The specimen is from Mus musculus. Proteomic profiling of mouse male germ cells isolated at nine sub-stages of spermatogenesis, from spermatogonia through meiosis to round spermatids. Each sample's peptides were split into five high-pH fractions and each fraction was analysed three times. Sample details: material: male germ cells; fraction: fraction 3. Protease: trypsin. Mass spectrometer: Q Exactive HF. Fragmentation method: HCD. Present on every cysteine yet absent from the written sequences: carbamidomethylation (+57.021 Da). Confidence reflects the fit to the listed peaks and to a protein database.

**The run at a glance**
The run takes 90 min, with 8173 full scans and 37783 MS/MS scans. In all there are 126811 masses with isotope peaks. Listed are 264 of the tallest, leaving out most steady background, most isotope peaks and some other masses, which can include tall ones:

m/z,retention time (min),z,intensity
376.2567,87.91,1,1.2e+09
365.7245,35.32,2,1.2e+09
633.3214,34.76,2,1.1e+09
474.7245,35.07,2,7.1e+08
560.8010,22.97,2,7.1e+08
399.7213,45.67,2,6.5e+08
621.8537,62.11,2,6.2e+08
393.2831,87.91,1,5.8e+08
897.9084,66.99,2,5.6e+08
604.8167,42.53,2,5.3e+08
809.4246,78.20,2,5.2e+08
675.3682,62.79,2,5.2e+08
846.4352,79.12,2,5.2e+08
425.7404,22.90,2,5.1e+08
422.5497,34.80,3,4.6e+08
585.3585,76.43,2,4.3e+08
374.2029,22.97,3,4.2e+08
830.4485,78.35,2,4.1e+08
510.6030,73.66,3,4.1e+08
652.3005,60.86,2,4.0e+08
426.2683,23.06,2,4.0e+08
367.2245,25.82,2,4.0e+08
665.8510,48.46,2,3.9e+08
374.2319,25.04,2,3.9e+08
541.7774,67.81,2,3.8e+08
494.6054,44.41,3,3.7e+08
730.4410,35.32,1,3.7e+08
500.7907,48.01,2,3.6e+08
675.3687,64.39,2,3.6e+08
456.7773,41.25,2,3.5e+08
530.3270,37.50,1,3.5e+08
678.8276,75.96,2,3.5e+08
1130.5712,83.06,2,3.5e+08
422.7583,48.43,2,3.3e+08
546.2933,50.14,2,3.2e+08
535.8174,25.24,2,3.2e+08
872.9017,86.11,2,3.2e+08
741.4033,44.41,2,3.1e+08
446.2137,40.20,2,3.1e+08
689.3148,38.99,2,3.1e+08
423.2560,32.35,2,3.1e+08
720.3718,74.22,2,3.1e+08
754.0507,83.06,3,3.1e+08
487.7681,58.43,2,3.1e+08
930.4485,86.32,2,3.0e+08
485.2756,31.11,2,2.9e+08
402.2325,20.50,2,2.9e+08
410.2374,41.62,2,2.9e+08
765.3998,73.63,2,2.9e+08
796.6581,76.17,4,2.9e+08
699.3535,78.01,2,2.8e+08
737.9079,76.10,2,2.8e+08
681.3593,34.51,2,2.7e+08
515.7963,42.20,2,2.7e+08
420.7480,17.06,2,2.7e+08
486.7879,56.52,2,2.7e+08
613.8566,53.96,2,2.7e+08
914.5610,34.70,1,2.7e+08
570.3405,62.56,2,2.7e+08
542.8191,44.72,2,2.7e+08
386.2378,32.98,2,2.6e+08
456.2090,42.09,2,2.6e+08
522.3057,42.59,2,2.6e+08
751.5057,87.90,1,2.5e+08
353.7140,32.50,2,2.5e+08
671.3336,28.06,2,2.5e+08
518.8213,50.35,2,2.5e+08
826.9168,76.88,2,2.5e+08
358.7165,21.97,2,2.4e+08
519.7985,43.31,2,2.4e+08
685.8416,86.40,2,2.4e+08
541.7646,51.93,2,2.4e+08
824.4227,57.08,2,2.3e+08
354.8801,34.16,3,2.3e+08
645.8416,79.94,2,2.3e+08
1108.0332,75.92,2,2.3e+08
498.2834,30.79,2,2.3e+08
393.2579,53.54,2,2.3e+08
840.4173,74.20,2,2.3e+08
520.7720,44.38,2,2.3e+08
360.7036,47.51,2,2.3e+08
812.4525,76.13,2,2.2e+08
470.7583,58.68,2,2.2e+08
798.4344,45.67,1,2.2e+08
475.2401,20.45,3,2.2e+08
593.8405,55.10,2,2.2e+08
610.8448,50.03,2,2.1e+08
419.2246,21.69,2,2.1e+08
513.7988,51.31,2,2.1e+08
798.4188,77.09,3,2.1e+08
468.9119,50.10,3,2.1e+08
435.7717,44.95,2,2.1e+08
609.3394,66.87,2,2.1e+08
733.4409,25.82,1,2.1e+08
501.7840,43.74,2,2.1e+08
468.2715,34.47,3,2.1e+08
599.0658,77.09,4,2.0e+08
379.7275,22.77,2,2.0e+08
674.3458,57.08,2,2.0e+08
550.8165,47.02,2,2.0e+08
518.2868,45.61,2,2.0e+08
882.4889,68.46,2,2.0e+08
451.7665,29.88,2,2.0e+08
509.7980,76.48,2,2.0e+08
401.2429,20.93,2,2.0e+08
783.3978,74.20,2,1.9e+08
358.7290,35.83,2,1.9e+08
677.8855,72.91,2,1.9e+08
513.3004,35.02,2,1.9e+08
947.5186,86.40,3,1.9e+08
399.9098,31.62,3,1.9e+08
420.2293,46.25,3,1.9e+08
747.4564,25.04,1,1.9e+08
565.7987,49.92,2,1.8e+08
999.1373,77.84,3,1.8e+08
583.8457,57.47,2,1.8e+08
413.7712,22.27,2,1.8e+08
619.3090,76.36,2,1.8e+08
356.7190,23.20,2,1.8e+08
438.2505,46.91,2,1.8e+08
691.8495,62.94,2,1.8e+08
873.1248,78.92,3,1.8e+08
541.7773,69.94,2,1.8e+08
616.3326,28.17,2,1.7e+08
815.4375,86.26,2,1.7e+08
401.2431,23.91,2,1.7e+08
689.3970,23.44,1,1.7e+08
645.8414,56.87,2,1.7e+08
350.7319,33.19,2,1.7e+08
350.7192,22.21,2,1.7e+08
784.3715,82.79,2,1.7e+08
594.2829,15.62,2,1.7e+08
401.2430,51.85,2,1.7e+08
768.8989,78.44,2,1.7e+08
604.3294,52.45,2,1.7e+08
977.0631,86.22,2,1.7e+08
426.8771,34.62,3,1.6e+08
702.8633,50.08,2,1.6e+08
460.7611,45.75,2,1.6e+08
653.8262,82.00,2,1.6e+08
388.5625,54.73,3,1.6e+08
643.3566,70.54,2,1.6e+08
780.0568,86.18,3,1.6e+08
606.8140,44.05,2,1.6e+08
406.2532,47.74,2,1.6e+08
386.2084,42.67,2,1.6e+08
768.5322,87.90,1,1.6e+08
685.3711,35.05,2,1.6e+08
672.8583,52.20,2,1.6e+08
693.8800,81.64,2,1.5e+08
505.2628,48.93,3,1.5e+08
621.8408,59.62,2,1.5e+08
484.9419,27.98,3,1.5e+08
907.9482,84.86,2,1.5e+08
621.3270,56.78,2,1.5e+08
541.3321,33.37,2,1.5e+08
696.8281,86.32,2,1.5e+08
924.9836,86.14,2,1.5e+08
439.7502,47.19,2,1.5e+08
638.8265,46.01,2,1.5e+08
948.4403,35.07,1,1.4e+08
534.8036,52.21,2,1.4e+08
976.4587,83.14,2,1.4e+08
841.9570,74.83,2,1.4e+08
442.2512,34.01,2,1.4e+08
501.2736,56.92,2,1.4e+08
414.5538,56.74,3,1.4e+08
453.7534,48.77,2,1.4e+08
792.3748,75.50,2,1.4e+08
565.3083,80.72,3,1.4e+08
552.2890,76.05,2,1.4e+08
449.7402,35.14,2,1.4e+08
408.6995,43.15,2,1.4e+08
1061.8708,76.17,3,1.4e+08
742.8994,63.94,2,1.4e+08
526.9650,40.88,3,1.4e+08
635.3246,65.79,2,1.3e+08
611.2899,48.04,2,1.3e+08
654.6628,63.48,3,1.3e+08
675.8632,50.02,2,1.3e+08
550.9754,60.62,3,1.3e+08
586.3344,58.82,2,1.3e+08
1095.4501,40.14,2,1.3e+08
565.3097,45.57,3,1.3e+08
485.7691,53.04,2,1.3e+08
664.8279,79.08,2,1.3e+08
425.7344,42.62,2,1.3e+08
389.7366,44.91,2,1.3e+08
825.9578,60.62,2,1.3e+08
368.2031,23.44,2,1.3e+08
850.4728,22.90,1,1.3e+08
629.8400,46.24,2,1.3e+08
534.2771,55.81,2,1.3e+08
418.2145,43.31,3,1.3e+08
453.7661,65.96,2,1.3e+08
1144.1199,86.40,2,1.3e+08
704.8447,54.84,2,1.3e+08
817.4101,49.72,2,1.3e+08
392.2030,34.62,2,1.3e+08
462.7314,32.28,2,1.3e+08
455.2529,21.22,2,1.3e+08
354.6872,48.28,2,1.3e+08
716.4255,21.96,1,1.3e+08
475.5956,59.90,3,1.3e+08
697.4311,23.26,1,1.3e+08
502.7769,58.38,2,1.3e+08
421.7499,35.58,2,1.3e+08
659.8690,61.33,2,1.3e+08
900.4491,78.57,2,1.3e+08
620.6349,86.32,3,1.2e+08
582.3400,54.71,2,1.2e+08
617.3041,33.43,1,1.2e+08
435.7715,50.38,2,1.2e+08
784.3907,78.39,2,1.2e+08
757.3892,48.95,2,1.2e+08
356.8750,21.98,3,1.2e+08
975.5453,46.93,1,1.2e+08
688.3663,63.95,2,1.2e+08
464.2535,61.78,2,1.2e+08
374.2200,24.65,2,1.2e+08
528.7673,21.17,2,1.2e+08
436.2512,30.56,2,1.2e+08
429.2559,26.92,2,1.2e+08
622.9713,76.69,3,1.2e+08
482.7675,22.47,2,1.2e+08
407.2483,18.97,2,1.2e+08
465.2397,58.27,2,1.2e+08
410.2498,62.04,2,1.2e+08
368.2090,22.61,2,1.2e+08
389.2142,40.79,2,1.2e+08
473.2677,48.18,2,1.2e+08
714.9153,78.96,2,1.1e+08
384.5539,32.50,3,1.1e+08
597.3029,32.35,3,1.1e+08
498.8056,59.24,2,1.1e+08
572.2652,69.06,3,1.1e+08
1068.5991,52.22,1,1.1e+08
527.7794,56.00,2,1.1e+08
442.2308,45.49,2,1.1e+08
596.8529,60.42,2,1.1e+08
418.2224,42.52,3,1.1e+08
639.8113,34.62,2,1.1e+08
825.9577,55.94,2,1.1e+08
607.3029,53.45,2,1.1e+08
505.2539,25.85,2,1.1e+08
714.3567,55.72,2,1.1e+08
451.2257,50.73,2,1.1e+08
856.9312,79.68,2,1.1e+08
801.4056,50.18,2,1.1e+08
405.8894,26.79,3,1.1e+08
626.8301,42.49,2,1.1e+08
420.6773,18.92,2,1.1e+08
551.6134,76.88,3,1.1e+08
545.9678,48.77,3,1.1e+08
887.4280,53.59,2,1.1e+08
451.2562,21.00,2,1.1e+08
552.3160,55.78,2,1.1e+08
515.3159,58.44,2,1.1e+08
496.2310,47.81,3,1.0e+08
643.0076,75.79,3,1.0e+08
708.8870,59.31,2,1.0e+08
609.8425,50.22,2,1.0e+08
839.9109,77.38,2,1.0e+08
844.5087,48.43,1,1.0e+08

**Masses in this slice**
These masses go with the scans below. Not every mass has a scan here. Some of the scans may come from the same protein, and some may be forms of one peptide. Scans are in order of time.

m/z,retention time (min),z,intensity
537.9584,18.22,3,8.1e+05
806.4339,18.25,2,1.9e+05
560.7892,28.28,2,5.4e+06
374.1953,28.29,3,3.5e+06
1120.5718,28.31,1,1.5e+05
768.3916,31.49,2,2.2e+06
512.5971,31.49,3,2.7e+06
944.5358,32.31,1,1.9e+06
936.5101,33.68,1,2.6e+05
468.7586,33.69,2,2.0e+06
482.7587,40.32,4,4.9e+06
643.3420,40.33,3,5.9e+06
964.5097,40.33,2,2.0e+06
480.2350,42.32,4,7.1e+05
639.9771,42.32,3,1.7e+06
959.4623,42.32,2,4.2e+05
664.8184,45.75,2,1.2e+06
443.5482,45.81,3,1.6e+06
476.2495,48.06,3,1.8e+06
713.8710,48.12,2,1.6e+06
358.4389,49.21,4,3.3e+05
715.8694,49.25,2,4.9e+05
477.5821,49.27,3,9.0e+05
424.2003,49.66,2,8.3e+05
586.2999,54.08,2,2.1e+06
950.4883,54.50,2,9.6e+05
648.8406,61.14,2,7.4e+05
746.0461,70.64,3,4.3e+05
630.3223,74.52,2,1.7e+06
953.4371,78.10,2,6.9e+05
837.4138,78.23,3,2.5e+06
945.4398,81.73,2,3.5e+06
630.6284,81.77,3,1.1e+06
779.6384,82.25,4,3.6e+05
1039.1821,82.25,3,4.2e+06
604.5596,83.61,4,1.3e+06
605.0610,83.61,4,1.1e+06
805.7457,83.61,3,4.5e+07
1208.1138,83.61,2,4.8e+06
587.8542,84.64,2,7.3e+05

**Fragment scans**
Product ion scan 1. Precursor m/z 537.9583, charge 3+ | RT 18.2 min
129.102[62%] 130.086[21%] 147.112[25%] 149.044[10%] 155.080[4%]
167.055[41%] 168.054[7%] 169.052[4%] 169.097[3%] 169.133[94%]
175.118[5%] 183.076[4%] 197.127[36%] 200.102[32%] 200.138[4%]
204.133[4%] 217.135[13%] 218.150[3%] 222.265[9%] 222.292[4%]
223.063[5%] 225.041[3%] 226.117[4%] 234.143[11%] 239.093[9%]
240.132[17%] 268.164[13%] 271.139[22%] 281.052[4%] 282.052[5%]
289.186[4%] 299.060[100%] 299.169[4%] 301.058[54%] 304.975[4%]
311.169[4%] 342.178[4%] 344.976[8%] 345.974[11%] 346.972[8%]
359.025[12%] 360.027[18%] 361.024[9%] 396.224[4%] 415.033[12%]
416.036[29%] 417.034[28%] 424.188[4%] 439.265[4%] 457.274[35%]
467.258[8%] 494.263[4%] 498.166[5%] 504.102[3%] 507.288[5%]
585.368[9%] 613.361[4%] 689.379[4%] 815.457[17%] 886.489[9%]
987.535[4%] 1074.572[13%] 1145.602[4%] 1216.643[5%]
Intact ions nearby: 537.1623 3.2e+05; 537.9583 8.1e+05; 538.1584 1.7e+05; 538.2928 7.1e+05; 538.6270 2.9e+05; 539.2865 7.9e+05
Top hit: PVAQAASTATEKPAAAK 99%
Protein: Histone H1.1 (H1-1, P43275)
Peaks accounted for: 129.102 (y1-H2O), 130.086 (y1-NH3), 147.112 (y1), 169.133 (a2), 197.127 (b2), 200.138 (y2-H2O), 218.150 (y2), 240.132 (internal PAA), 268.164 (b3), 271.139 (internal AQA), 289.186 (y3), 299.169 (internal VAQ), 311.169 (internal PAAA), 342.178 (internal AQAA), 396.224 (b4), 439.265 (a5), 457.274 (y5), 467.258 (b5), 585.368 (y6), 815.457 (y8), 886.489 (y9), 987.535 (y10), 1074.572 (y11), 1145.602 (y12), 1216.643 (y13)

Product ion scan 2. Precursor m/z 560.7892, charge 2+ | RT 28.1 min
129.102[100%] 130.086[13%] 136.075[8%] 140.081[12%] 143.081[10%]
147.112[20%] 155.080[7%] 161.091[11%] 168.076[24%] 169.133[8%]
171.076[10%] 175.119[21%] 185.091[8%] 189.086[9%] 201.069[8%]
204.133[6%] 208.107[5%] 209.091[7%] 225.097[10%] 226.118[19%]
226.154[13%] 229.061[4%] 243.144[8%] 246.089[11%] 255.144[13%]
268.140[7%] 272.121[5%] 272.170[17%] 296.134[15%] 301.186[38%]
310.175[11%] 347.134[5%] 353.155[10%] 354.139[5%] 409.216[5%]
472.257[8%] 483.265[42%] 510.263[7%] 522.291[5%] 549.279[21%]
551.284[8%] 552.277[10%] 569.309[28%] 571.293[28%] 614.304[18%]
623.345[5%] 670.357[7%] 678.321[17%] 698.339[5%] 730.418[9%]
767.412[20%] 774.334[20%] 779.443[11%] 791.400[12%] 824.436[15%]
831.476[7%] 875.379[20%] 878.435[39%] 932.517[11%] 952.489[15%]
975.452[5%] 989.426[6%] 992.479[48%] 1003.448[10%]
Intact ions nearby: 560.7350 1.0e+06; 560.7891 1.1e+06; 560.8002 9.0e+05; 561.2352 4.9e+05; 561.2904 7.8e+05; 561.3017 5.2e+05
Top hit: KNSLESMGVR 99%
Protein: Proteasome adapter and scaffold protein ECM29 (Ecpas, Q6PDI5)
Peaks accounted for: 175.119 (y1), 226.118 (b2-NH3), 243.144 (b2), 549.279 (y5), 552.277 (precursor-NH3^2), 678.321 (y6), 791.400 (y7), 878.435 (y8), 975.452 (y9-NH3), 992.479 (y9)

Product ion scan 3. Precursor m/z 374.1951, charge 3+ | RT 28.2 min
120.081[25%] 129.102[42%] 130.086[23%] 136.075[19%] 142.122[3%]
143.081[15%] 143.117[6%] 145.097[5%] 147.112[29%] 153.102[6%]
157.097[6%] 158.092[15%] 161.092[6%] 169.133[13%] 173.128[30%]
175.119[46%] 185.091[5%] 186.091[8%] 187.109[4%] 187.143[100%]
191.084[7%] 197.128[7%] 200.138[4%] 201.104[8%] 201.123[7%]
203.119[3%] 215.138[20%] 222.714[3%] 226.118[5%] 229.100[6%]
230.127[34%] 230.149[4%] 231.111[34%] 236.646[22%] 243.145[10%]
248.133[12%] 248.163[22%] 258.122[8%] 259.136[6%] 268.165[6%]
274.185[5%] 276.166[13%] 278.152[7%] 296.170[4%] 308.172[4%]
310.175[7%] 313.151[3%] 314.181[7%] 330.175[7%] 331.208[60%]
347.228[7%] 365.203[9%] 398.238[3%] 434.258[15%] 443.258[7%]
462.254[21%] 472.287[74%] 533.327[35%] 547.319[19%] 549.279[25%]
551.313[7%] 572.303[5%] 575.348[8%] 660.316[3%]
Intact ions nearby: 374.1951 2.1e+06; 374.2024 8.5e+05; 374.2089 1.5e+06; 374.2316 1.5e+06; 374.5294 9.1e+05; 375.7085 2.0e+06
The same neutral mass as scan 2, at another charge and at about the same time. Shared peaks include that scan's b2, y1 and y5.
Top hit: KNSLESMGVR 99%
Protein: Proteasome adapter and scaffold protein ECM29 (Ecpas, Q6PDI5)
Peaks accounted for: 158.092 (y1-NH3), 175.119 (y1), 226.118 (b2-NH3), 243.145 (b2), 274.185 (y2), 313.151 (b3-NH3), 314.181 (y3-NH3), 330.175 (b3), 331.208 (y3), 443.258 (b4), 462.254 (y4), 549.279 (y5), 572.303 (b5), 660.316 (y6-H2O)

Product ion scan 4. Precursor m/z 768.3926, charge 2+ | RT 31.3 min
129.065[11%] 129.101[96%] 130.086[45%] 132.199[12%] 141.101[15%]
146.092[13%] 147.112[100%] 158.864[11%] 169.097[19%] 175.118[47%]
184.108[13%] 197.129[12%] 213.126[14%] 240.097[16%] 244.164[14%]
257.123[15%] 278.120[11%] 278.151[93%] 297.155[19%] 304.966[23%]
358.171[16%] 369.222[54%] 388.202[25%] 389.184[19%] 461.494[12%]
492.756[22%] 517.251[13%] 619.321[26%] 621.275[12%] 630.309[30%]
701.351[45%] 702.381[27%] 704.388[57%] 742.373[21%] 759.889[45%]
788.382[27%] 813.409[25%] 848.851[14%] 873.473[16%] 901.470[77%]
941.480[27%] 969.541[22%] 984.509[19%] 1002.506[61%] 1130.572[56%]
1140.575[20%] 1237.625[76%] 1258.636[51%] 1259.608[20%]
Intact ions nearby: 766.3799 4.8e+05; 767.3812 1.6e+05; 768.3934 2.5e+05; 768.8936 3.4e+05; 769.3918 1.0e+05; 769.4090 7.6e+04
Top hit: RTETAAASLTQQMK 99%
Protein: Centrosomal protein of 55 kDa (Cep55, Q8BT07)
Peaks accounted for: 129.101 (y1-H2O), 130.086 (y1-NH3), 147.112 (y1), 257.123 (internal QQ), 278.151 (y2), 358.171 (internal TQQ), 389.184 (y3-NH3), 492.756 (b10-H2O^2), 517.251 (y4-NH3), 630.309 (b6), 701.351 (b7), 759.889 (precursor-NH3^2), 788.382 (b8), 873.473 (a9), 901.470 (b9), 984.509 (b10-H2O), 1002.506 (b10), 1130.572 (b11), 1258.636 (b12)

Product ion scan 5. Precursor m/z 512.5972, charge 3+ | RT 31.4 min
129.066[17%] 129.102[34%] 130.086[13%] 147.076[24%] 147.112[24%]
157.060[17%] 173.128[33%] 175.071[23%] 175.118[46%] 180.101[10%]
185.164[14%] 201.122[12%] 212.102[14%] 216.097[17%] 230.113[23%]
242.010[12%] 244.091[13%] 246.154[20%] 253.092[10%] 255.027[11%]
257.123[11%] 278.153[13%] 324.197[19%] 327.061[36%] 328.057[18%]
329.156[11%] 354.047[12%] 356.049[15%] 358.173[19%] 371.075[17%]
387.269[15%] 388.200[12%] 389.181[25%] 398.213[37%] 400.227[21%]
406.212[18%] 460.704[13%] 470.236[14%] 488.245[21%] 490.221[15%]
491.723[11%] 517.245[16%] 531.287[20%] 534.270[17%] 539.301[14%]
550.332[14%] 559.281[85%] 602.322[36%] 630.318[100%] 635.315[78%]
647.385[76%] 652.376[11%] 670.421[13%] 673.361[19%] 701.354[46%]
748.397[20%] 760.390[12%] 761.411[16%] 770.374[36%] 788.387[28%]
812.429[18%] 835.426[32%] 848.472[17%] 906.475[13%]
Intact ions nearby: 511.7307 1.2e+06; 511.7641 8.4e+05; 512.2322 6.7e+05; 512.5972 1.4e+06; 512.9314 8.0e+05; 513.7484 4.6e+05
Same neutral mass as scan 4, at another charge and at about the same time. Shared peaks include scan 4's b6, b7, b8, y1 and y2.
Top hit: RTETAAASLTQQMK 99%
Protein: Centrosomal protein of 55 kDa (Cep55, Q8BT07)
Peaks accounted for: 129.102 (y1-H2O), 130.086 (y1-NH3), 147.112 (y1), 173.128 (internal SL-CO), 201.122 (internal SL), 212.102 (internal TQ-H2O), 230.113 (internal TQ), 257.123 (internal QQ), 278.153 (y2), 358.173 (internal TQQ), 388.200 (y3-H2O), 389.181 (y3-NH3), 406.212 (y3), 470.236 (b4-H2O), 488.245 (b4), 517.245 (y4-NH3), 531.287 (a5), 534.270 (y4), 559.281 (b5), 602.322 (a6), 630.318 (b6), 635.315 (y5), 673.361 (a7), 701.354 (b7), 748.397 (y6), 760.390 (a8), 770.374 (b8-H2O), 788.387 (b8), 835.426 (y7), 906.475 (y8)

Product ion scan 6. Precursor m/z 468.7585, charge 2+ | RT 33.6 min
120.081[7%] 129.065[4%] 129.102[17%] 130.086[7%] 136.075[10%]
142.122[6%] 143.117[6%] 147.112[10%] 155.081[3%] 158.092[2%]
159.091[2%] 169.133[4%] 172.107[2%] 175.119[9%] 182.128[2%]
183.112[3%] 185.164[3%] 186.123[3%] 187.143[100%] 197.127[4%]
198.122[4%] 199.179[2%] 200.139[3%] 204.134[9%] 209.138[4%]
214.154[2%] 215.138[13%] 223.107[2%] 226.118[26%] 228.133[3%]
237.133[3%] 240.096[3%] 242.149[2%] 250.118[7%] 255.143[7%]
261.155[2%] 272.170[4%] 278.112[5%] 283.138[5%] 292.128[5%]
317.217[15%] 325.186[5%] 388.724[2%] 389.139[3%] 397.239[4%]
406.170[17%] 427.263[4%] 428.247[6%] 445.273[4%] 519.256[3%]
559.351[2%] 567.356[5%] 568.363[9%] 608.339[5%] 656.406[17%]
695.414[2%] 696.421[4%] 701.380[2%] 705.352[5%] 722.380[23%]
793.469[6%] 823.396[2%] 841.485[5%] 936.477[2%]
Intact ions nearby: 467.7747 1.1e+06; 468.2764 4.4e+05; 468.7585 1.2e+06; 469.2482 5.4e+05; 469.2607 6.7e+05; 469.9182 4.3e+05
Top hit: TINYQLGK 99%
Protein: Centromere protein U (Cenpu, Q8C4M7)
Peaks accounted for: 129.102 (y1-H2O), 130.086 (y1-NH3), 136.075 (Y immonium), 147.112 (y1), 186.123 (y2-H2O), 187.143 (a2), 197.127 (b2-H2O), 200.139 (internal IN-CO), 204.134 (y2), 214.154 (internal QL-CO), 215.138 (b2), 228.133 (internal IN), 242.149 (internal QL), 250.118 (internal NY-CO), 278.112 (internal NY), 292.128 (internal YQ), 317.217 (y3), 406.170 (internal NYQ), 427.263 (y4-H2O), 428.247 (y4-NH3), 445.273 (y4), 519.256 (internal INYQ), 608.339 (y5), 705.352 (y6-NH3), 722.380 (y6)

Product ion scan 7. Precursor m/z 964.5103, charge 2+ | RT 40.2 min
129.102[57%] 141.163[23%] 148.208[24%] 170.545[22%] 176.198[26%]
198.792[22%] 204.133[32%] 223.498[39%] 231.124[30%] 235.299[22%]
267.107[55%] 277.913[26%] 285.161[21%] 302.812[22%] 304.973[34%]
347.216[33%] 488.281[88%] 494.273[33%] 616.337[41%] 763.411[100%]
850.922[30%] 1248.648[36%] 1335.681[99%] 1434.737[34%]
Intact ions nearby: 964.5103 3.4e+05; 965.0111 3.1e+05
Top hit: VKHEVSGETVVFQGGGLGK 90%
Protein: Proteasome adapter and scaffold protein ECM29 (Ecpas, Q6PDI5)
Peaks accounted for: 129.102 (y1-H2O), 204.133 (y2), 267.107 (internal HE), 347.216 (b3-H2O), 488.281 (y6), 494.273 (b4), 616.337 (y7), 763.411 (y8), 850.922 (y17^2), 1248.648 (y13), 1335.681 (y14), 1434.737 (y15)

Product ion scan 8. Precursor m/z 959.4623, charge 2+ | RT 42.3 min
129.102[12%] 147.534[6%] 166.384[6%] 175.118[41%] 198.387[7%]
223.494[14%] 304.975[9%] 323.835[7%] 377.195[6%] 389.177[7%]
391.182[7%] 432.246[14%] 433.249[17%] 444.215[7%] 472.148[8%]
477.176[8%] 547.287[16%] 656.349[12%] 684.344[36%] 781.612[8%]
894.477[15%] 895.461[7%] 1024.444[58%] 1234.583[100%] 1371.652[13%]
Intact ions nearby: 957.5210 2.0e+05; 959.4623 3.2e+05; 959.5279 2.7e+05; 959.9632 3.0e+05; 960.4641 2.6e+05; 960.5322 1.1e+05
Top hit: KVFGDHPIPQYEMNSR 90%
Protein: HAUS augmin-like complex subunit 1 (Haus1, Q8BHX1)
Peaks accounted for: 175.118 (y1), 389.177 (internal PQY), 547.287 (b5), 656.349 (a6), 684.344 (b6), 894.477 (b8), 1024.444 (y8), 1234.583 (y10), 1371.652 (y11)

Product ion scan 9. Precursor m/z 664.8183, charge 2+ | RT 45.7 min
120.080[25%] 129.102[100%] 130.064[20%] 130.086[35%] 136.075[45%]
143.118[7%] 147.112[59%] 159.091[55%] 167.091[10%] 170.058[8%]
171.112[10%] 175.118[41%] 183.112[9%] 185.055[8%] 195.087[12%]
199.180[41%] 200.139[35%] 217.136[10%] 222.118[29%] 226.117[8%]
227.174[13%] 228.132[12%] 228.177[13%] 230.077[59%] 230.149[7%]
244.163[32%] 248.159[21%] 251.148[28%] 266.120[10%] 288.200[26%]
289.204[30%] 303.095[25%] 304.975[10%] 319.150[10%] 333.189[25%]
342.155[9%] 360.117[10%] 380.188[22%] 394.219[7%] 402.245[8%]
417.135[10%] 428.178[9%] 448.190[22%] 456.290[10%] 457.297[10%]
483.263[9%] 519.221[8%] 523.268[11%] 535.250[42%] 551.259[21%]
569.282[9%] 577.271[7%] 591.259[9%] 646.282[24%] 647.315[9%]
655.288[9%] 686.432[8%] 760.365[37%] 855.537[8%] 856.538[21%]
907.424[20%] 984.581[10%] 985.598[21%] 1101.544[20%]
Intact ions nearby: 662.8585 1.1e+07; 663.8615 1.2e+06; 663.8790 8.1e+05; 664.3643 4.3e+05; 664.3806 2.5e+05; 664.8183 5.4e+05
Top hit: NLGHFPSQDWK 98%
Protein: SURP and G-patch domain-containing protein 2 (Sugp2, Q8CH09)
Peaks accounted for: 120.080 (F immonium), 129.102 (y1-H2O), 130.086 (y1-NH3), 147.112 (y1), 159.091 (W immonium), 200.139 (a2), 228.132 (b2), 333.189 (y2), 342.155 (internal GHF), 428.178 (internal PSQD), 551.259 (y9^2), 569.282 (b5), 646.282 (y5-NH3), 760.365 (y6), 907.424 (y7)

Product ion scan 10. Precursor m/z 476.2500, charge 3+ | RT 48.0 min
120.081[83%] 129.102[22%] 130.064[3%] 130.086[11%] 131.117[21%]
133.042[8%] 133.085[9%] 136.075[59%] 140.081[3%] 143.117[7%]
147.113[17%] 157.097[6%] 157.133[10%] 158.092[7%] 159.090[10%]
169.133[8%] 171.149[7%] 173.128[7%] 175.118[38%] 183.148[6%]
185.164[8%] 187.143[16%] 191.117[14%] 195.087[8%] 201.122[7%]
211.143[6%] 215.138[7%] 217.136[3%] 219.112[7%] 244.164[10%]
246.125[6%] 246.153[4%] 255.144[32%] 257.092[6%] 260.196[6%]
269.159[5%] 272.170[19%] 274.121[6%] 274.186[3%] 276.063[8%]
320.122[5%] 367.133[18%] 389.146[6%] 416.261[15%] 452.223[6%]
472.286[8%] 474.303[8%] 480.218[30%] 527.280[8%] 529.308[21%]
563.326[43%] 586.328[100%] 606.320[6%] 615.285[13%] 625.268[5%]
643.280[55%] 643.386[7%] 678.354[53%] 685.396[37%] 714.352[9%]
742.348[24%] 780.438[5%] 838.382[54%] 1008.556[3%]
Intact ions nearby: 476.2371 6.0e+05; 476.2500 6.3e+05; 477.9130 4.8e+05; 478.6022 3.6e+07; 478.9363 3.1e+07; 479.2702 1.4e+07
Top hit: HGGDLYVVGGSIPR 99%
Protein: Kelch repeat and BTB domain-containing protein 4 (Kbtbd4, Q8R179)
Peaks accounted for: 129.102 (internal VG-CO), 136.075 (Y immonium), 157.097 (internal VG), 158.092 (y1-NH3), 173.128 (internal SI-CO), 175.118 (y1), 183.148 (internal IP-CO), 195.087 (b2), 201.122 (internal SI), 211.143 (internal IP), 255.144 (y2-NH3), 272.170 (y2), 367.133 (b4), 452.223 (a5), 472.286 (y4), 480.218 (b5), 529.308 (y5), 586.328 (y6), 615.285 (a6), 625.268 (b6-H2O), 643.280 (b6), 685.396 (y7), 714.352 (a7), 742.348 (b7)

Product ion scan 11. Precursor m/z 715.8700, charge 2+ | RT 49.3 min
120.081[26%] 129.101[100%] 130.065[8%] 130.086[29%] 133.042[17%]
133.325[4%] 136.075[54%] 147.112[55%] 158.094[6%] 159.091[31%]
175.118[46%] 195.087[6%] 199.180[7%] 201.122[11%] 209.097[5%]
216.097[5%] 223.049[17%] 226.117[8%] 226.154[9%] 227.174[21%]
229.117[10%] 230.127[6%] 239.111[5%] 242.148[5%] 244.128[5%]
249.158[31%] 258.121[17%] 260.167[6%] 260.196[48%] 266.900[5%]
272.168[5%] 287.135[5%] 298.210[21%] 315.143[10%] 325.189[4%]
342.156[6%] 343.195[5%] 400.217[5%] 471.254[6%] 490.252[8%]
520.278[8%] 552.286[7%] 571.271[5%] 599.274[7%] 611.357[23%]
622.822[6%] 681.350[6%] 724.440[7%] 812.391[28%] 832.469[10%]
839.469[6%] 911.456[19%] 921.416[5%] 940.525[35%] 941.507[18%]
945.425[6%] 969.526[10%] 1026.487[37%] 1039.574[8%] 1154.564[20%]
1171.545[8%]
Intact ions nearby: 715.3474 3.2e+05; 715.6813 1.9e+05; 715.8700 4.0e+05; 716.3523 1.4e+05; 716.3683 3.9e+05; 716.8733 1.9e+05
Top hit: WAGFHTIKDDLK 99%
Protein: SURP and G-patch domain-containing protein 2 (Sugp2, Q8CH09)
Peaks accounted for: 120.081 (F immonium), 129.101 (y1-H2O), 130.086 (y1-NH3), 147.112 (y1), 159.091 (W immonium), 230.127 (a2), 258.121 (b2), 260.196 (y2), 315.143 (b3), 342.156 (internal GFH), 471.254 (b8^2), 490.252 (y4), 571.271 (a5), 599.274 (b5), 622.822 (y11^2), 832.469 (y7), 941.507 (b8), 969.526 (y8), 1171.545 (b10)

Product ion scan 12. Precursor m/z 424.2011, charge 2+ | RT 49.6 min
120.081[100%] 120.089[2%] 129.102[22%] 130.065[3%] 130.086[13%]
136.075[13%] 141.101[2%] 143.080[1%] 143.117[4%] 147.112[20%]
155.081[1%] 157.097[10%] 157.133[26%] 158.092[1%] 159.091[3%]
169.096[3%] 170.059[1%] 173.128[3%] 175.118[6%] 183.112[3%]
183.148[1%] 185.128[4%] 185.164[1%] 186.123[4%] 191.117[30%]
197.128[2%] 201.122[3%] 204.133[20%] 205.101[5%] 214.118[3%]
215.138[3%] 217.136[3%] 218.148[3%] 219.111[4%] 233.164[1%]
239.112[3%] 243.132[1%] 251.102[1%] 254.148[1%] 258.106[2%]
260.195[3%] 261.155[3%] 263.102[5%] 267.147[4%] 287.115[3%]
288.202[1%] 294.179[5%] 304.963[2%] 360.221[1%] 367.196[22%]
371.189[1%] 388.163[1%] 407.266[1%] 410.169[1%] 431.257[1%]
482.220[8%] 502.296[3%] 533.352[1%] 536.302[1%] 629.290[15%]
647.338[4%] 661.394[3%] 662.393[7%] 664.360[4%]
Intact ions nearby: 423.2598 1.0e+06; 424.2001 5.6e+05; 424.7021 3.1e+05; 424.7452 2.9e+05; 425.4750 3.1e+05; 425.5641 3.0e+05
Top hit: AFFDYGK 99%
Protein: Mitochondrial ribonuclease P catalytic subunit (Prorp, Q8JZY4)
Peaks accounted for: 120.081 (F immonium), 129.102 (y1-H2O), 130.086 (y1-NH3), 136.075 (Y immonium), 147.112 (y1), 186.123 (y2-H2O), 191.117 (a2), 204.133 (y2), 219.111 (b2), 263.102 (internal FD), 367.196 (y3), 410.169 (internal FFD), 482.220 (y4), 629.290 (y5)

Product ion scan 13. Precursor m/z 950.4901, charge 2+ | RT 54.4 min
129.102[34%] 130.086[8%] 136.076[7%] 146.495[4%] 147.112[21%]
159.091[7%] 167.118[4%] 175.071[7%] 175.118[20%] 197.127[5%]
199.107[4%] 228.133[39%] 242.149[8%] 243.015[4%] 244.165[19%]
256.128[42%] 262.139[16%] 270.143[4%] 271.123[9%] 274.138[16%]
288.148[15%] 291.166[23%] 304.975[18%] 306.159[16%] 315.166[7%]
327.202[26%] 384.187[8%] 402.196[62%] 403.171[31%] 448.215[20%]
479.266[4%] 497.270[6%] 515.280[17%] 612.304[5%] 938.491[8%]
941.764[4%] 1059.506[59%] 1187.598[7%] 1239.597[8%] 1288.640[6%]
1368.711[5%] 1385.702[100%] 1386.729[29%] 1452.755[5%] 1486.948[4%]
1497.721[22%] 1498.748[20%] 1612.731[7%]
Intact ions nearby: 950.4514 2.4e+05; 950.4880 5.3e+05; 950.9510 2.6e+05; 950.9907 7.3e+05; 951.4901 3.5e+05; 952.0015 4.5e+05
Top hit: SSVQLPTKPLNSAEWDK 99%
Protein: Mitochondrial ribonuclease P catalytic subunit (Prorp, Q8JZY4)
Peaks accounted for: 129.102 (y1-H2O), 130.086 (y1-NH3), 147.112 (y1), 159.091 (W immonium), 175.071 (b2), 199.107 (internal PT), 228.133 (internal VQ), 242.149 (internal QL), 256.128 (b3-H2O), 262.139 (y2), 274.138 (b3), 315.166 (internal SVQ), 327.202 (internal PTK), 384.187 (b4-H2O), 402.196 (b4), 448.215 (y3), 497.270 (b5-H2O), 515.280 (b5), 1059.506 (y9), 1187.598 (y10), 1288.640 (y11), 1385.702 (y12), 1452.755 (b14)

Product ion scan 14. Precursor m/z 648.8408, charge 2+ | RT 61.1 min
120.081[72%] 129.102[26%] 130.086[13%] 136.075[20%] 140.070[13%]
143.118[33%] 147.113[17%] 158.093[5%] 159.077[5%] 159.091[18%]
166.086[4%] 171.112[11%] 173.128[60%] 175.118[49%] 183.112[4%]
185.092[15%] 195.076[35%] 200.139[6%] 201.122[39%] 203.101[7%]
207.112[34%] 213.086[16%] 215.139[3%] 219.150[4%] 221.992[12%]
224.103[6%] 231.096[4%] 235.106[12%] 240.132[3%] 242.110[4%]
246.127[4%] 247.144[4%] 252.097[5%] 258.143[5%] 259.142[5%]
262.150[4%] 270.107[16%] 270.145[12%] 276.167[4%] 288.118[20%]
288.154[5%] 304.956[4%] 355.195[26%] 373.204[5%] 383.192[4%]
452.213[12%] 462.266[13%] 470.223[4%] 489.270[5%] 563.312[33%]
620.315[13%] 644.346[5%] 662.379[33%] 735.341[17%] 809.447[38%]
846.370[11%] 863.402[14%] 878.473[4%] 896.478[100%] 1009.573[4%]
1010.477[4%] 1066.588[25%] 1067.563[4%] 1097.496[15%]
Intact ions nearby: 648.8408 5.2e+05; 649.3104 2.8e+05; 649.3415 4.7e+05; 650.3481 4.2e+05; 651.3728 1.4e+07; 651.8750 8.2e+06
Top hit: ETGISFVTSVTR 99%
Protein: Dedicator of cytokinesis protein 3 (Dock3, Q8CIQ7)
Peaks accounted for: 120.081 (F immonium), 143.118 (internal GI-CO), 158.093 (y1-NH3), 159.077 (internal TG), 171.112 (internal GI), 173.128 (internal IS-CO), 175.118 (y1), 183.112 (internal IS-H2O), 201.122 (internal IS), 203.101 (a2), 207.112 (internal SF-CO), 213.086 (b2-H2O), 219.150 (internal FV-CO), 231.096 (b2), 235.106 (internal SF), 240.132 (internal GIS-H2O), 247.144 (internal FV), 258.143 (internal GIS), 259.142 (y2-NH3), 270.107 (b3-H2O), 270.145 (internal VTS-H2O), 276.167 (y2), 288.118 (b3), 288.154 (internal VTS), 383.192 (b4-H2O), 462.266 (y4), 470.223 (b5-H2O), 563.312 (y5), 662.379 (y6), 809.447 (y7), 878.473 (y8-H2O), 896.478 (y8), 1009.573 (y9), 1066.588 (y10)

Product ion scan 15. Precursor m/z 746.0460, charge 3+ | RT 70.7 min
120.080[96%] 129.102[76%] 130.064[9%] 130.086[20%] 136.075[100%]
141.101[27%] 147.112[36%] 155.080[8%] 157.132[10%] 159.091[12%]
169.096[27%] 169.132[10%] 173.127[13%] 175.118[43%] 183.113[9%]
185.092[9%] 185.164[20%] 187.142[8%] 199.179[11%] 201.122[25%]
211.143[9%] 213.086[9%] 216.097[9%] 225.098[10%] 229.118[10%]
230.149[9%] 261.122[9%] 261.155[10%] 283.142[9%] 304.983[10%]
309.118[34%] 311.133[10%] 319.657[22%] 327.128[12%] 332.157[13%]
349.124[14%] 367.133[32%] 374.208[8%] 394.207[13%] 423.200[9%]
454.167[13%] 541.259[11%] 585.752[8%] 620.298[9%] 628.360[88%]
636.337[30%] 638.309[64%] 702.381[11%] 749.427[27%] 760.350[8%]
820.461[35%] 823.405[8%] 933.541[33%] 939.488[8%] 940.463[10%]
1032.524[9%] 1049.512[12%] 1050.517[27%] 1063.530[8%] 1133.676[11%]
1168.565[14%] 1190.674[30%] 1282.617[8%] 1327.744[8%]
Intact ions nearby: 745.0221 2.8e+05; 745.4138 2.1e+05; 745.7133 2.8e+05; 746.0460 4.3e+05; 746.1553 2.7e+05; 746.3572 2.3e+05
Top hit: DNHSPEVQHGSLLALGFTVGR as its M+2 isotope 99%
Protein: Proteasome adapter and scaffold protein ECM29 (Ecpas, Q6PDI5)
Peaks accounted for: 120.080 (F immonium), 175.118 (y1), 349.124 (b3-H2O), 367.133 (b3), 454.167 (b4), 585.752 (b11-H2O^2), 636.337 (y6), 749.427 (y7), 820.461 (y8), 933.541 (y9), 1133.676 (y11), 1190.674 (y12), 1327.744 (y13)

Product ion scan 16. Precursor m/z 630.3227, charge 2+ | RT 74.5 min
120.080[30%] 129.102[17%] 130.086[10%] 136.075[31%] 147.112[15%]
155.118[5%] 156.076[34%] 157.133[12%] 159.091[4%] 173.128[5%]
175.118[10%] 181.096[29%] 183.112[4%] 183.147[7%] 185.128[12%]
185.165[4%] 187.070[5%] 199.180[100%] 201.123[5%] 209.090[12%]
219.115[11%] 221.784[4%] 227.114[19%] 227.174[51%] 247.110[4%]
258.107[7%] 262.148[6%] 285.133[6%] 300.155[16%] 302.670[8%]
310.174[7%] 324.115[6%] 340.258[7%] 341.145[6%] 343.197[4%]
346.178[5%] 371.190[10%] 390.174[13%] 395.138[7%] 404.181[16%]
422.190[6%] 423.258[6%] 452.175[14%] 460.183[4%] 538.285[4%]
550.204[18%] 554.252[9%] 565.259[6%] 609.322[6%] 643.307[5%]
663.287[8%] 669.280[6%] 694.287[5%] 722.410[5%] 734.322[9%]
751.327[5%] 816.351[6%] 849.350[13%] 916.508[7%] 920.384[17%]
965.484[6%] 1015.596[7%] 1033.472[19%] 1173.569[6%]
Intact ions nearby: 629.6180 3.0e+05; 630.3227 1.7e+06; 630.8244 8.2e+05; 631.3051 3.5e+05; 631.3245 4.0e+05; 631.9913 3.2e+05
Top hit: LILADALCYAH 99%
Protein: Cytosol aminopeptidase (Lap3, Q9CPY7)
Peaks accounted for: 136.075 (Y immonium), 156.076 (y1), 157.133 (internal LA-CO), 185.128 (internal LA), 187.070 (internal AD), 199.180 (a2), 227.114 (y2), 227.174 (b2), 258.107 (internal ADA), 300.155 (internal LAD), 340.258 (b3), 371.190 (internal LADA), 390.174 (y3), 395.138 (internal CYA), 460.183 (internal DALC), 550.204 (y4), 663.287 (y5), 734.322 (y6), 849.350 (y7), 920.384 (y8), 1033.472 (y9)

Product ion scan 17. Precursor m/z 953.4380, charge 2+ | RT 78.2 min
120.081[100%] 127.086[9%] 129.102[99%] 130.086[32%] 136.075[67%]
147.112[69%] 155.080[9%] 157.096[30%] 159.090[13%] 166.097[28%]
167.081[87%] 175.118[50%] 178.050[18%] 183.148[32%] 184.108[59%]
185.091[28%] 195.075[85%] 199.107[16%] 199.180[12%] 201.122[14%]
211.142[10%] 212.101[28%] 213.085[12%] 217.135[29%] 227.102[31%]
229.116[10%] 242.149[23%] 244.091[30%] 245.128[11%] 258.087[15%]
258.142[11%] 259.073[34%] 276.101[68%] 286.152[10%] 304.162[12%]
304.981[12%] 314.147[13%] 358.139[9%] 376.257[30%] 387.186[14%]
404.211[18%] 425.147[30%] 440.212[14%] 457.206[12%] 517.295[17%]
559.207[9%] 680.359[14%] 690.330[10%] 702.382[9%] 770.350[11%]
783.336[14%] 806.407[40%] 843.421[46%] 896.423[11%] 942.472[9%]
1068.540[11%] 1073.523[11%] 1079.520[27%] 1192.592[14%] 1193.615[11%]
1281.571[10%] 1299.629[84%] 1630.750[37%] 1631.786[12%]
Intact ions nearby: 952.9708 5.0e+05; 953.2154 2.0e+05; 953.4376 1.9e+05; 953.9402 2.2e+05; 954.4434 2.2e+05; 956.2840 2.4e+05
Top hit: QM[Oxidation]PSFPEMVYYIQEK 99%
Protein: Proteasome adapter and scaffold protein ECM29 (Ecpas, Q6PDI5)
Peaks accounted for: 120.081 (F immonium), 129.102 (y1-H2O), 130.086 (y1-NH3), 136.075 (Y immonium), 147.112 (y1), 212.101 (b2-CH4SO), 258.087 (b2-H2O), 258.142 (y2-H2O), 259.073 (b2-NH3), 276.101 (b2), 358.139 (internal PEM), 387.186 (y3-NH3), 404.211 (y3), 517.295 (y4), 680.359 (y5), 783.336 (internal PEMVYY), 843.421 (y6), 1073.523 (y8), 1299.629 (y10)

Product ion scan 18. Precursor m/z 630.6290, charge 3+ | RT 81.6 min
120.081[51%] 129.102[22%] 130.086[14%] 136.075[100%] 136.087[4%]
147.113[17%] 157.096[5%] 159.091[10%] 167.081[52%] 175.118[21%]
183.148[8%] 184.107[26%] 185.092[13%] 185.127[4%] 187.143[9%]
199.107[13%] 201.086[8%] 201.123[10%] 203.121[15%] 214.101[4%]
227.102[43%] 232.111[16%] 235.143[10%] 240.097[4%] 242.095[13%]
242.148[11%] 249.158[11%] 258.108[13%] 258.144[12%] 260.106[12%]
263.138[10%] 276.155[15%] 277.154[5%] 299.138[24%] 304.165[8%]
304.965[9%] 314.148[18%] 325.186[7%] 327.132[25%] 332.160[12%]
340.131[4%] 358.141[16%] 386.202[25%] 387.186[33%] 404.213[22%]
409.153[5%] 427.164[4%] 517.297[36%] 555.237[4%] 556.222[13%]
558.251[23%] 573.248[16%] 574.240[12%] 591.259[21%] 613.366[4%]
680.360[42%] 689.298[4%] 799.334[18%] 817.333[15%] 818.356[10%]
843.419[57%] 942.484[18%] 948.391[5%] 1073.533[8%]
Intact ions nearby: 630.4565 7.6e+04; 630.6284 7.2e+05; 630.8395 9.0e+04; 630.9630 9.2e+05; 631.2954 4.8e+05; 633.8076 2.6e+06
Relative to scan 17, this peptide measures about 16.00 Da lighter. The peaks in common include scan 17's y1, y3, y4, y5, y6 and y8. Moved by the same mass: that scan's b2 to 260.106.
Top hit: QMPSFPEMVYYIQEK 99%
Protein: Proteasome adapter and scaffold protein ECM29 (Ecpas, Q6PDI5)
Peaks accounted for: 120.081 (F immonium), 129.102 (y1-H2O), 130.086 (y1-NH3), 136.075 (Y immonium), 147.113 (y1), 157.096 (internal PS-CO), 167.081 (internal PS-H2O), 185.092 (internal PS), 199.107 (internal PE-CO), 227.102 (internal PE), 232.111 (a2), 235.143 (internal VY-CO), 240.097 (internal QE-H2O), 242.095 (b2-H2O), 242.148 (internal IQ), 249.158 (internal YI-CO), 258.108 (internal QE), 258.144 (y2-H2O), 260.106 (b2), 263.138 (internal VY), 276.155 (y2), 277.154 (internal YI), 299.138 (internal YY-CO), 314.148 (internal PSF-H2O), 327.132 (internal YY), 332.160 (internal PSF), 340.131 (b3-NH3), 358.141 (internal PEM), 386.202 (y3-H2O), 387.186 (y3-NH3), 404.213 (y3), 427.164 (b4-NH3), 517.297 (y4), 558.251 (internal PSFPE), 573.248 (b5-H2O), 591.259 (b5), 680.360 (y5), 689.298 (internal PSFPEM), 843.419 (y6), 942.484 (y7), 948.391 (b8), 1073.533 (y8)

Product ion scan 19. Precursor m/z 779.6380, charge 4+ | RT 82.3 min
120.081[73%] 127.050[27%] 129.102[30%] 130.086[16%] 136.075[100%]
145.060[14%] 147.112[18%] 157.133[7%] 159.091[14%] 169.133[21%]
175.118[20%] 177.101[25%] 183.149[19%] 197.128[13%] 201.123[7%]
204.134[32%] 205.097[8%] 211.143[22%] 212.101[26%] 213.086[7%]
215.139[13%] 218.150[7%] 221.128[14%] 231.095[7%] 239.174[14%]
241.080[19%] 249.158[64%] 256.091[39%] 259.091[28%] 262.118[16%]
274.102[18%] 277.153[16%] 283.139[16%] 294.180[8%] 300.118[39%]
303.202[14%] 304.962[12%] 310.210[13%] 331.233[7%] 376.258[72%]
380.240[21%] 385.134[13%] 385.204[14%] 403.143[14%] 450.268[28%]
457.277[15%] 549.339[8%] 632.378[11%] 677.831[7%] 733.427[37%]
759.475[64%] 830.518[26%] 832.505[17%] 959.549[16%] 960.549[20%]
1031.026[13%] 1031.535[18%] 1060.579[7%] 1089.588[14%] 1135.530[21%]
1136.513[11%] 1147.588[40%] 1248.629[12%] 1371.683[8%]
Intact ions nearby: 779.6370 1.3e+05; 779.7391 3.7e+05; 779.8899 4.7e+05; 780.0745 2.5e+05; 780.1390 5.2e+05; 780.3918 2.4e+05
Top hit: GSEEPPVFLEIHYMGSPNATEAPLVFVGK 90%
Protein: Cytosol aminopeptidase (Lap3, Q9CPY7)
Peaks accounted for: 120.081 (F immonium), 127.050 (b2-H2O), 129.102 (y1-H2O), 130.086 (y1-NH3), 136.075 (Y immonium), 145.060 (b2), 147.112 (y1), 204.134 (y2), 256.091 (b3-H2O), 274.102 (b3), 283.139 (internal PNA), 294.180 (internal PPV), 303.202 (y3), 310.210 (internal PLV), 380.240 (y7^2), 385.134 (b4-H2O), 403.143 (b4), 450.268 (y4), 457.277 (internal PVFL), 549.339 (y5), 759.475 (y7), 830.518 (y8), 959.549 (y9)
Looks chimeric with: YLEEERPFAIEQVTGMLLAK (3+, m/z 779.74): 218.150 (y2), 277.153 (b2), 331.233 (y3), 632.378 (y6), 733.427 (y7), 960.549 (y9), 1089.588 (y10), 1135.530 (b9)

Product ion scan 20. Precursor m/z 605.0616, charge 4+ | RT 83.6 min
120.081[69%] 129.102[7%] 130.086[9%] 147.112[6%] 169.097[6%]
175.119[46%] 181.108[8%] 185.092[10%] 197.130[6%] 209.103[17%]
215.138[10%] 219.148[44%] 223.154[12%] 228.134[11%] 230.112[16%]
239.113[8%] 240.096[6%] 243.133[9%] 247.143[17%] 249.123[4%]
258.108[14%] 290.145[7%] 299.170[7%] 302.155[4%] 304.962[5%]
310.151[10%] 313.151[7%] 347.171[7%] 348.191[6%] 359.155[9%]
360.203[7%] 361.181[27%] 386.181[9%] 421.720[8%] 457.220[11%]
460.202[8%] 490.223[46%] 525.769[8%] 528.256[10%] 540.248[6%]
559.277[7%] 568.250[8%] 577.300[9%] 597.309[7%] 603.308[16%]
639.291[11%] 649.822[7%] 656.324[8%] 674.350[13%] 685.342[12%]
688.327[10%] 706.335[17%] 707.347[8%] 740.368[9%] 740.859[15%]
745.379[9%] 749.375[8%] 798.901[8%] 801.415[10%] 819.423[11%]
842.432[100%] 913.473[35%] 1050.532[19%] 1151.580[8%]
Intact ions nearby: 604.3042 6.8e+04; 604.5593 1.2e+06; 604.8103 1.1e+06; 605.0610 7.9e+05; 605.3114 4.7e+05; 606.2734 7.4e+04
Top hit: VFTTQELVQAFTHAPAALEADR as its M+2 isotope 99%
Protein: Activator of 90 kDa heat shock protein ATPase homolog 1 (Ahsa1, Q8BK64)
Peaks accounted for: 120.081 (F immonium), 169.097 (internal AP), 175.119 (y1), 181.108 (internal HA-CO), 209.103 (internal HA), 215.138 (internal EL-CO), 219.148 (a2), 228.134 (internal VQ), 230.112 (internal TQ), 239.113 (internal TH), 240.096 (internal QE-H2O), 243.133 (internal EL), 247.143 (b2), 249.123 (internal FT), 258.108 (internal QE), 290.145 (y2), 299.170 (internal VQA), 302.155 (y5^2), 310.151 (internal THA), 347.171 (internal QAF), 348.191 (b3), 359.155 (internal TQE), 361.181 (y3), 386.181 (internal FTH), 421.720 (y8^2), 457.220 (internal AFTH), 460.202 (internal TTQE), 490.223 (y4), 525.769 (y10^2), 559.277 (b5-H2O), 577.300 (b5), 603.308 (y5), 649.822 (y12^2), 656.324 (y6-H2O), 674.350 (y6), 685.342 (y13^2), 688.327 (b6-H2O), 706.335 (b6), 740.368 (y14-H2O^2), 740.859 (y14-NH3^2), 745.379 (y7), 749.375 (y14^2), 798.901 (y15^2), 801.415 (b7-H2O), 819.423 (b7), 842.432 (y8), 913.473 (y9), 1050.532 (y10), 1151.580 (y11)

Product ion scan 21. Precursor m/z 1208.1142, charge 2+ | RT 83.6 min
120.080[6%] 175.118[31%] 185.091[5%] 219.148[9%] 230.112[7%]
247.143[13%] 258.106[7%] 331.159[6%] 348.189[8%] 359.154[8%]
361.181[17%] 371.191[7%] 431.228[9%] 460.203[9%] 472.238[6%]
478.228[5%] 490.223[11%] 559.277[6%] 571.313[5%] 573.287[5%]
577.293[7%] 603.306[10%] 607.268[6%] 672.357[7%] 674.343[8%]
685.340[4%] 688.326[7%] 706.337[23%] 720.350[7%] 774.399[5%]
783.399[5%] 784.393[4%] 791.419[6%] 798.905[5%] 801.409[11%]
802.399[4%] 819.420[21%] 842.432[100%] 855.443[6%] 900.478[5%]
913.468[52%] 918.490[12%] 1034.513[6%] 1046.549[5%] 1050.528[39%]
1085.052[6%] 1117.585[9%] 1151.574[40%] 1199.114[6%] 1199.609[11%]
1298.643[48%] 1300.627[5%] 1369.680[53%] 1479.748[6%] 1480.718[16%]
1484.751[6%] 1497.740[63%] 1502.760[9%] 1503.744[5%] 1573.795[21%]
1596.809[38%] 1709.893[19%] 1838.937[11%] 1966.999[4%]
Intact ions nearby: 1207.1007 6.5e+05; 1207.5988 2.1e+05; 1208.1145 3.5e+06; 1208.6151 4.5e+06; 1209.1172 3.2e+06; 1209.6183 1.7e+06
Top hit: VFTTQELVQAFTHAPAALEADR 99%
Protein: Activator of 90 kDa heat shock protein ATPase homolog 1 (Ahsa1, Q8BK64)
Peaks accounted for: 120.080 (F immonium), 175.118 (y1), 219.148 (a2), 230.112 (internal TQ), 247.143 (b2), 258.106 (internal QE), 331.159 (internal TTQ), 348.189 (b3), 359.154 (internal TQE), 361.181 (y3), 371.191 (internal QEL), 431.228 (b4-H2O), 460.203 (internal TTQE), 472.238 (internal TQEL), 478.228 (internal FTTQ), 490.223 (y4), 577.293 (b5), 603.306 (y5), 674.343 (y6), 685.340 (y13^2), 688.326 (b6-H2O), 706.337 (b6), 798.905 (y15^2), 801.409 (b7-H2O), 802.399 (b7-NH3), 819.420 (b7), 842.432 (y8), 855.443 (y16^2), 900.478 (b8-H2O), 913.468 (y9), 918.490 (b8), 1034.513 (y19^2), 1046.549 (b9), 1050.528 (y10), 1085.052 (y20^2), 1117.585 (b10), 1151.574 (y11), 1199.114 (precursor-H2O^2), 1199.609 (precursor-NH3^2), 1298.643 (y12), 1369.680 (y13), 1480.718 (y14-NH3), 1484.751 (b13-H2O), 1497.740 (y14), 1502.760 (b13), 1573.795 (b14), 1596.809 (y15), 1709.893 (y16), 1838.937 (y17), 1966.999 (y18)

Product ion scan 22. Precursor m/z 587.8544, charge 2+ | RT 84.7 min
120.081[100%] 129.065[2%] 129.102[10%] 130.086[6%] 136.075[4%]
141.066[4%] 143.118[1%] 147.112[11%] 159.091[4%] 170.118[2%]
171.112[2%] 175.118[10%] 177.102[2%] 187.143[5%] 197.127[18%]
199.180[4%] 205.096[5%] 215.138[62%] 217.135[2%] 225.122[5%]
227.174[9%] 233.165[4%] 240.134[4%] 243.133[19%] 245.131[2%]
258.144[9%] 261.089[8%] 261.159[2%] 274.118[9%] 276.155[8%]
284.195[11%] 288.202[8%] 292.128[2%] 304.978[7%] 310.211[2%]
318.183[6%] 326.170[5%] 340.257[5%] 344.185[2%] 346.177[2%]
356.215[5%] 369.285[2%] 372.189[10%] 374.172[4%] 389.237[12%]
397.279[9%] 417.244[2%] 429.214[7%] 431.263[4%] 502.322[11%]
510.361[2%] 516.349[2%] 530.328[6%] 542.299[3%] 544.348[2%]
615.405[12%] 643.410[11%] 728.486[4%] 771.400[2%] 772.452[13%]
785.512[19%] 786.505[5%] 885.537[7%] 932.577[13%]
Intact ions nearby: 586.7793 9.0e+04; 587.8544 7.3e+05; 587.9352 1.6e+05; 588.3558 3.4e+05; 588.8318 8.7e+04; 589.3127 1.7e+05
Top hit: ELFGLLLLEK 99%
Protein: a variant or close relative of Dedicator of cytokinesis protein 3 (Dock3, Q8CIQ7)
Peaks accounted for: 120.081 (F immonium), 129.102 (y1-H2O), 130.086 (y1-NH3), 143.118 (internal GL-CO), 147.112 (y1), 171.112 (internal GL), 177.102 (internal FG-CO), 199.180 (internal LL-CO), 205.096 (internal FG), 215.138 (a2), 225.122 (b2-H2O), 227.174 (internal LL), 233.165 (internal LF-CO), 243.133 (b2), 258.144 (y2-H2O), 261.159 (internal LF), 276.155 (y2), 284.195 (internal GLL), 318.183 (internal LFG), 340.257 (internal LLL), 356.215 (internal LLE), 372.189 (b3-H2O), 389.237 (y3), 397.279 (internal GLLL), 429.214 (b4-H2O), 431.263 (internal LFGL), 502.322 (y4), 542.299 (b5-H2O), 615.405 (y5), 728.486 (y6), 785.512 (y7), 932.577 (y8)
Looks chimeric with: GSFLELLELR (2+, m/z 588.83): 175.118 (y1), 288.202 (y2), 292.128 (b3), 417.244 (y3), 530.328 (y4), 643.410 (y5), 772.452 (y6), 885.537 (y7)

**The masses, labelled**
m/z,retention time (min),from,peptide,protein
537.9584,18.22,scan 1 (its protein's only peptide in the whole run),PVAQAASTATEKPAAAK,H1-1 (rests on one peptide)
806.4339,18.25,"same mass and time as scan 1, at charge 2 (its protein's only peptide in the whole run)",PVAQAASTATEKPAAAK,H1-1 (rests on one peptide)
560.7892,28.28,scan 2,KNSLESMGVR,Ecpas
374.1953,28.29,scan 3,KNSLESMGVR,Ecpas
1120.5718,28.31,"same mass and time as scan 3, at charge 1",KNSLESMGVR,Ecpas
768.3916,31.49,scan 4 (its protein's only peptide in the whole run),RTETAAASLTQQMK,Cep55 (rests on one peptide)
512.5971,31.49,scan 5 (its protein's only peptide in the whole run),RTETAAASLTQQMK,Cep55 (rests on one peptide)
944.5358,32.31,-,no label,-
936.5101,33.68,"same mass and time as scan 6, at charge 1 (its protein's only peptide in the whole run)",TINYQLGK,Cenpu (rests on one peptide)
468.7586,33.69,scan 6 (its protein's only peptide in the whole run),TINYQLGK,Cenpu (rests on one peptide)
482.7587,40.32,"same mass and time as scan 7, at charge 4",VKHEVSGETVVFQGGGLGK,Ecpas
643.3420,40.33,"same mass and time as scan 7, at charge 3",VKHEVSGETVVFQGGGLGK,Ecpas
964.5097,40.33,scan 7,VKHEVSGETVVFQGGGLGK,Ecpas
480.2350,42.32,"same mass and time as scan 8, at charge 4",KVFGDHPIPQYEMNSR,Haus1
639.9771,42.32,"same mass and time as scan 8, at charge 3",KVFGDHPIPQYEMNSR,Haus1
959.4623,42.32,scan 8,KVFGDHPIPQYEMNSR,Haus1
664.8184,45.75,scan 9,NLGHFPSQDWK,Sugp2
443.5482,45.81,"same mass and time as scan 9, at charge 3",NLGHFPSQDWK,Sugp2
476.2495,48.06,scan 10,HGGDLYVVGGSIPR,Kbtbd4
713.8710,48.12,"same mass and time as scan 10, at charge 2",HGGDLYVVGGSIPR,Kbtbd4
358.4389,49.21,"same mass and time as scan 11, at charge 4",WAGFHTIKDDLK,Sugp2
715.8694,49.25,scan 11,WAGFHTIKDDLK,Sugp2
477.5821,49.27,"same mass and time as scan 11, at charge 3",WAGFHTIKDDLK,Sugp2
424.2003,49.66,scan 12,AFFDYGK,Prorp
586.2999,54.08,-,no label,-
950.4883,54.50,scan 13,SSVQLPTKPLNSAEWDK,Prorp
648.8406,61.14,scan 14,ETGISFVTSVTR,Dock3
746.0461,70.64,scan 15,DNHSPEVQHGSLLALGFTVGR as its M+2 isotope,Ecpas
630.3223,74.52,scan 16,LILADALCYAH,Lap3
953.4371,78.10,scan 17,QM[Oxidation]PSFPEMVYYIQEK,Ecpas
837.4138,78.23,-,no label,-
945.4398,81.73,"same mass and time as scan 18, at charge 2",QMPSFPEMVYYIQEK,Ecpas
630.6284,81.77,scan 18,QMPSFPEMVYYIQEK,Ecpas
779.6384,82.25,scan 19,GSEEPPVFLEIHYMGSPNATEAPLVFVGK,Lap3
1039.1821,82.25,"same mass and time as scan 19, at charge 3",GSEEPPVFLEIHYMGSPNATEAPLVFVGK,Lap3
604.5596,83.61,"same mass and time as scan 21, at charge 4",VFTTQELVQAFTHAPAALEADR,Ahsa1
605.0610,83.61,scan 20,VFTTQELVQAFTHAPAALEADR as its M+2 isotope,Ahsa1
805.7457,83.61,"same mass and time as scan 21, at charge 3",VFTTQELVQAFTHAPAALEADR,Ahsa1
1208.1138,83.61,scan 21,VFTTQELVQAFTHAPAALEADR,Ahsa1
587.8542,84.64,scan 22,ELFGLLLLEK,a variant or close relative of Dock3

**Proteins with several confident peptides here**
- Scans 2, 3, 7, 15, 17 and 18: 4 peptides of Proteasome adapter and scaffold protein ECM29 (Ecpas, Q6PDI5). These scans cover residues 548-562, 737-757, 1033-1051 and 1659-1668 of its 1840 residues.
- Scans 9 and 11: 2 peptides of SURP and G-patch domain-containing protein 2 (Sugp2, Q8CH09). These scans cover residues 124-134 and 325-336 of its 1067 residues.
- Scans 12 and 13: 2 peptides of Mitochondrial ribonuclease P catalytic subunit (Prorp, Q8JZY4). These scans cover residues 110-126 and 281-287 of its 584 residues.
- Scans 14 and 22: 2 peptides of Dedicator of cytokinesis protein 3 (Dock3, Q8CIQ7) or of its close relatives.
- Scans 16 and 19: 2 peptides of Cytosol aminopeptidase (Lap3, Q9CPY7). These scans cover residues 254-282 and 369-379 of its 519 residues.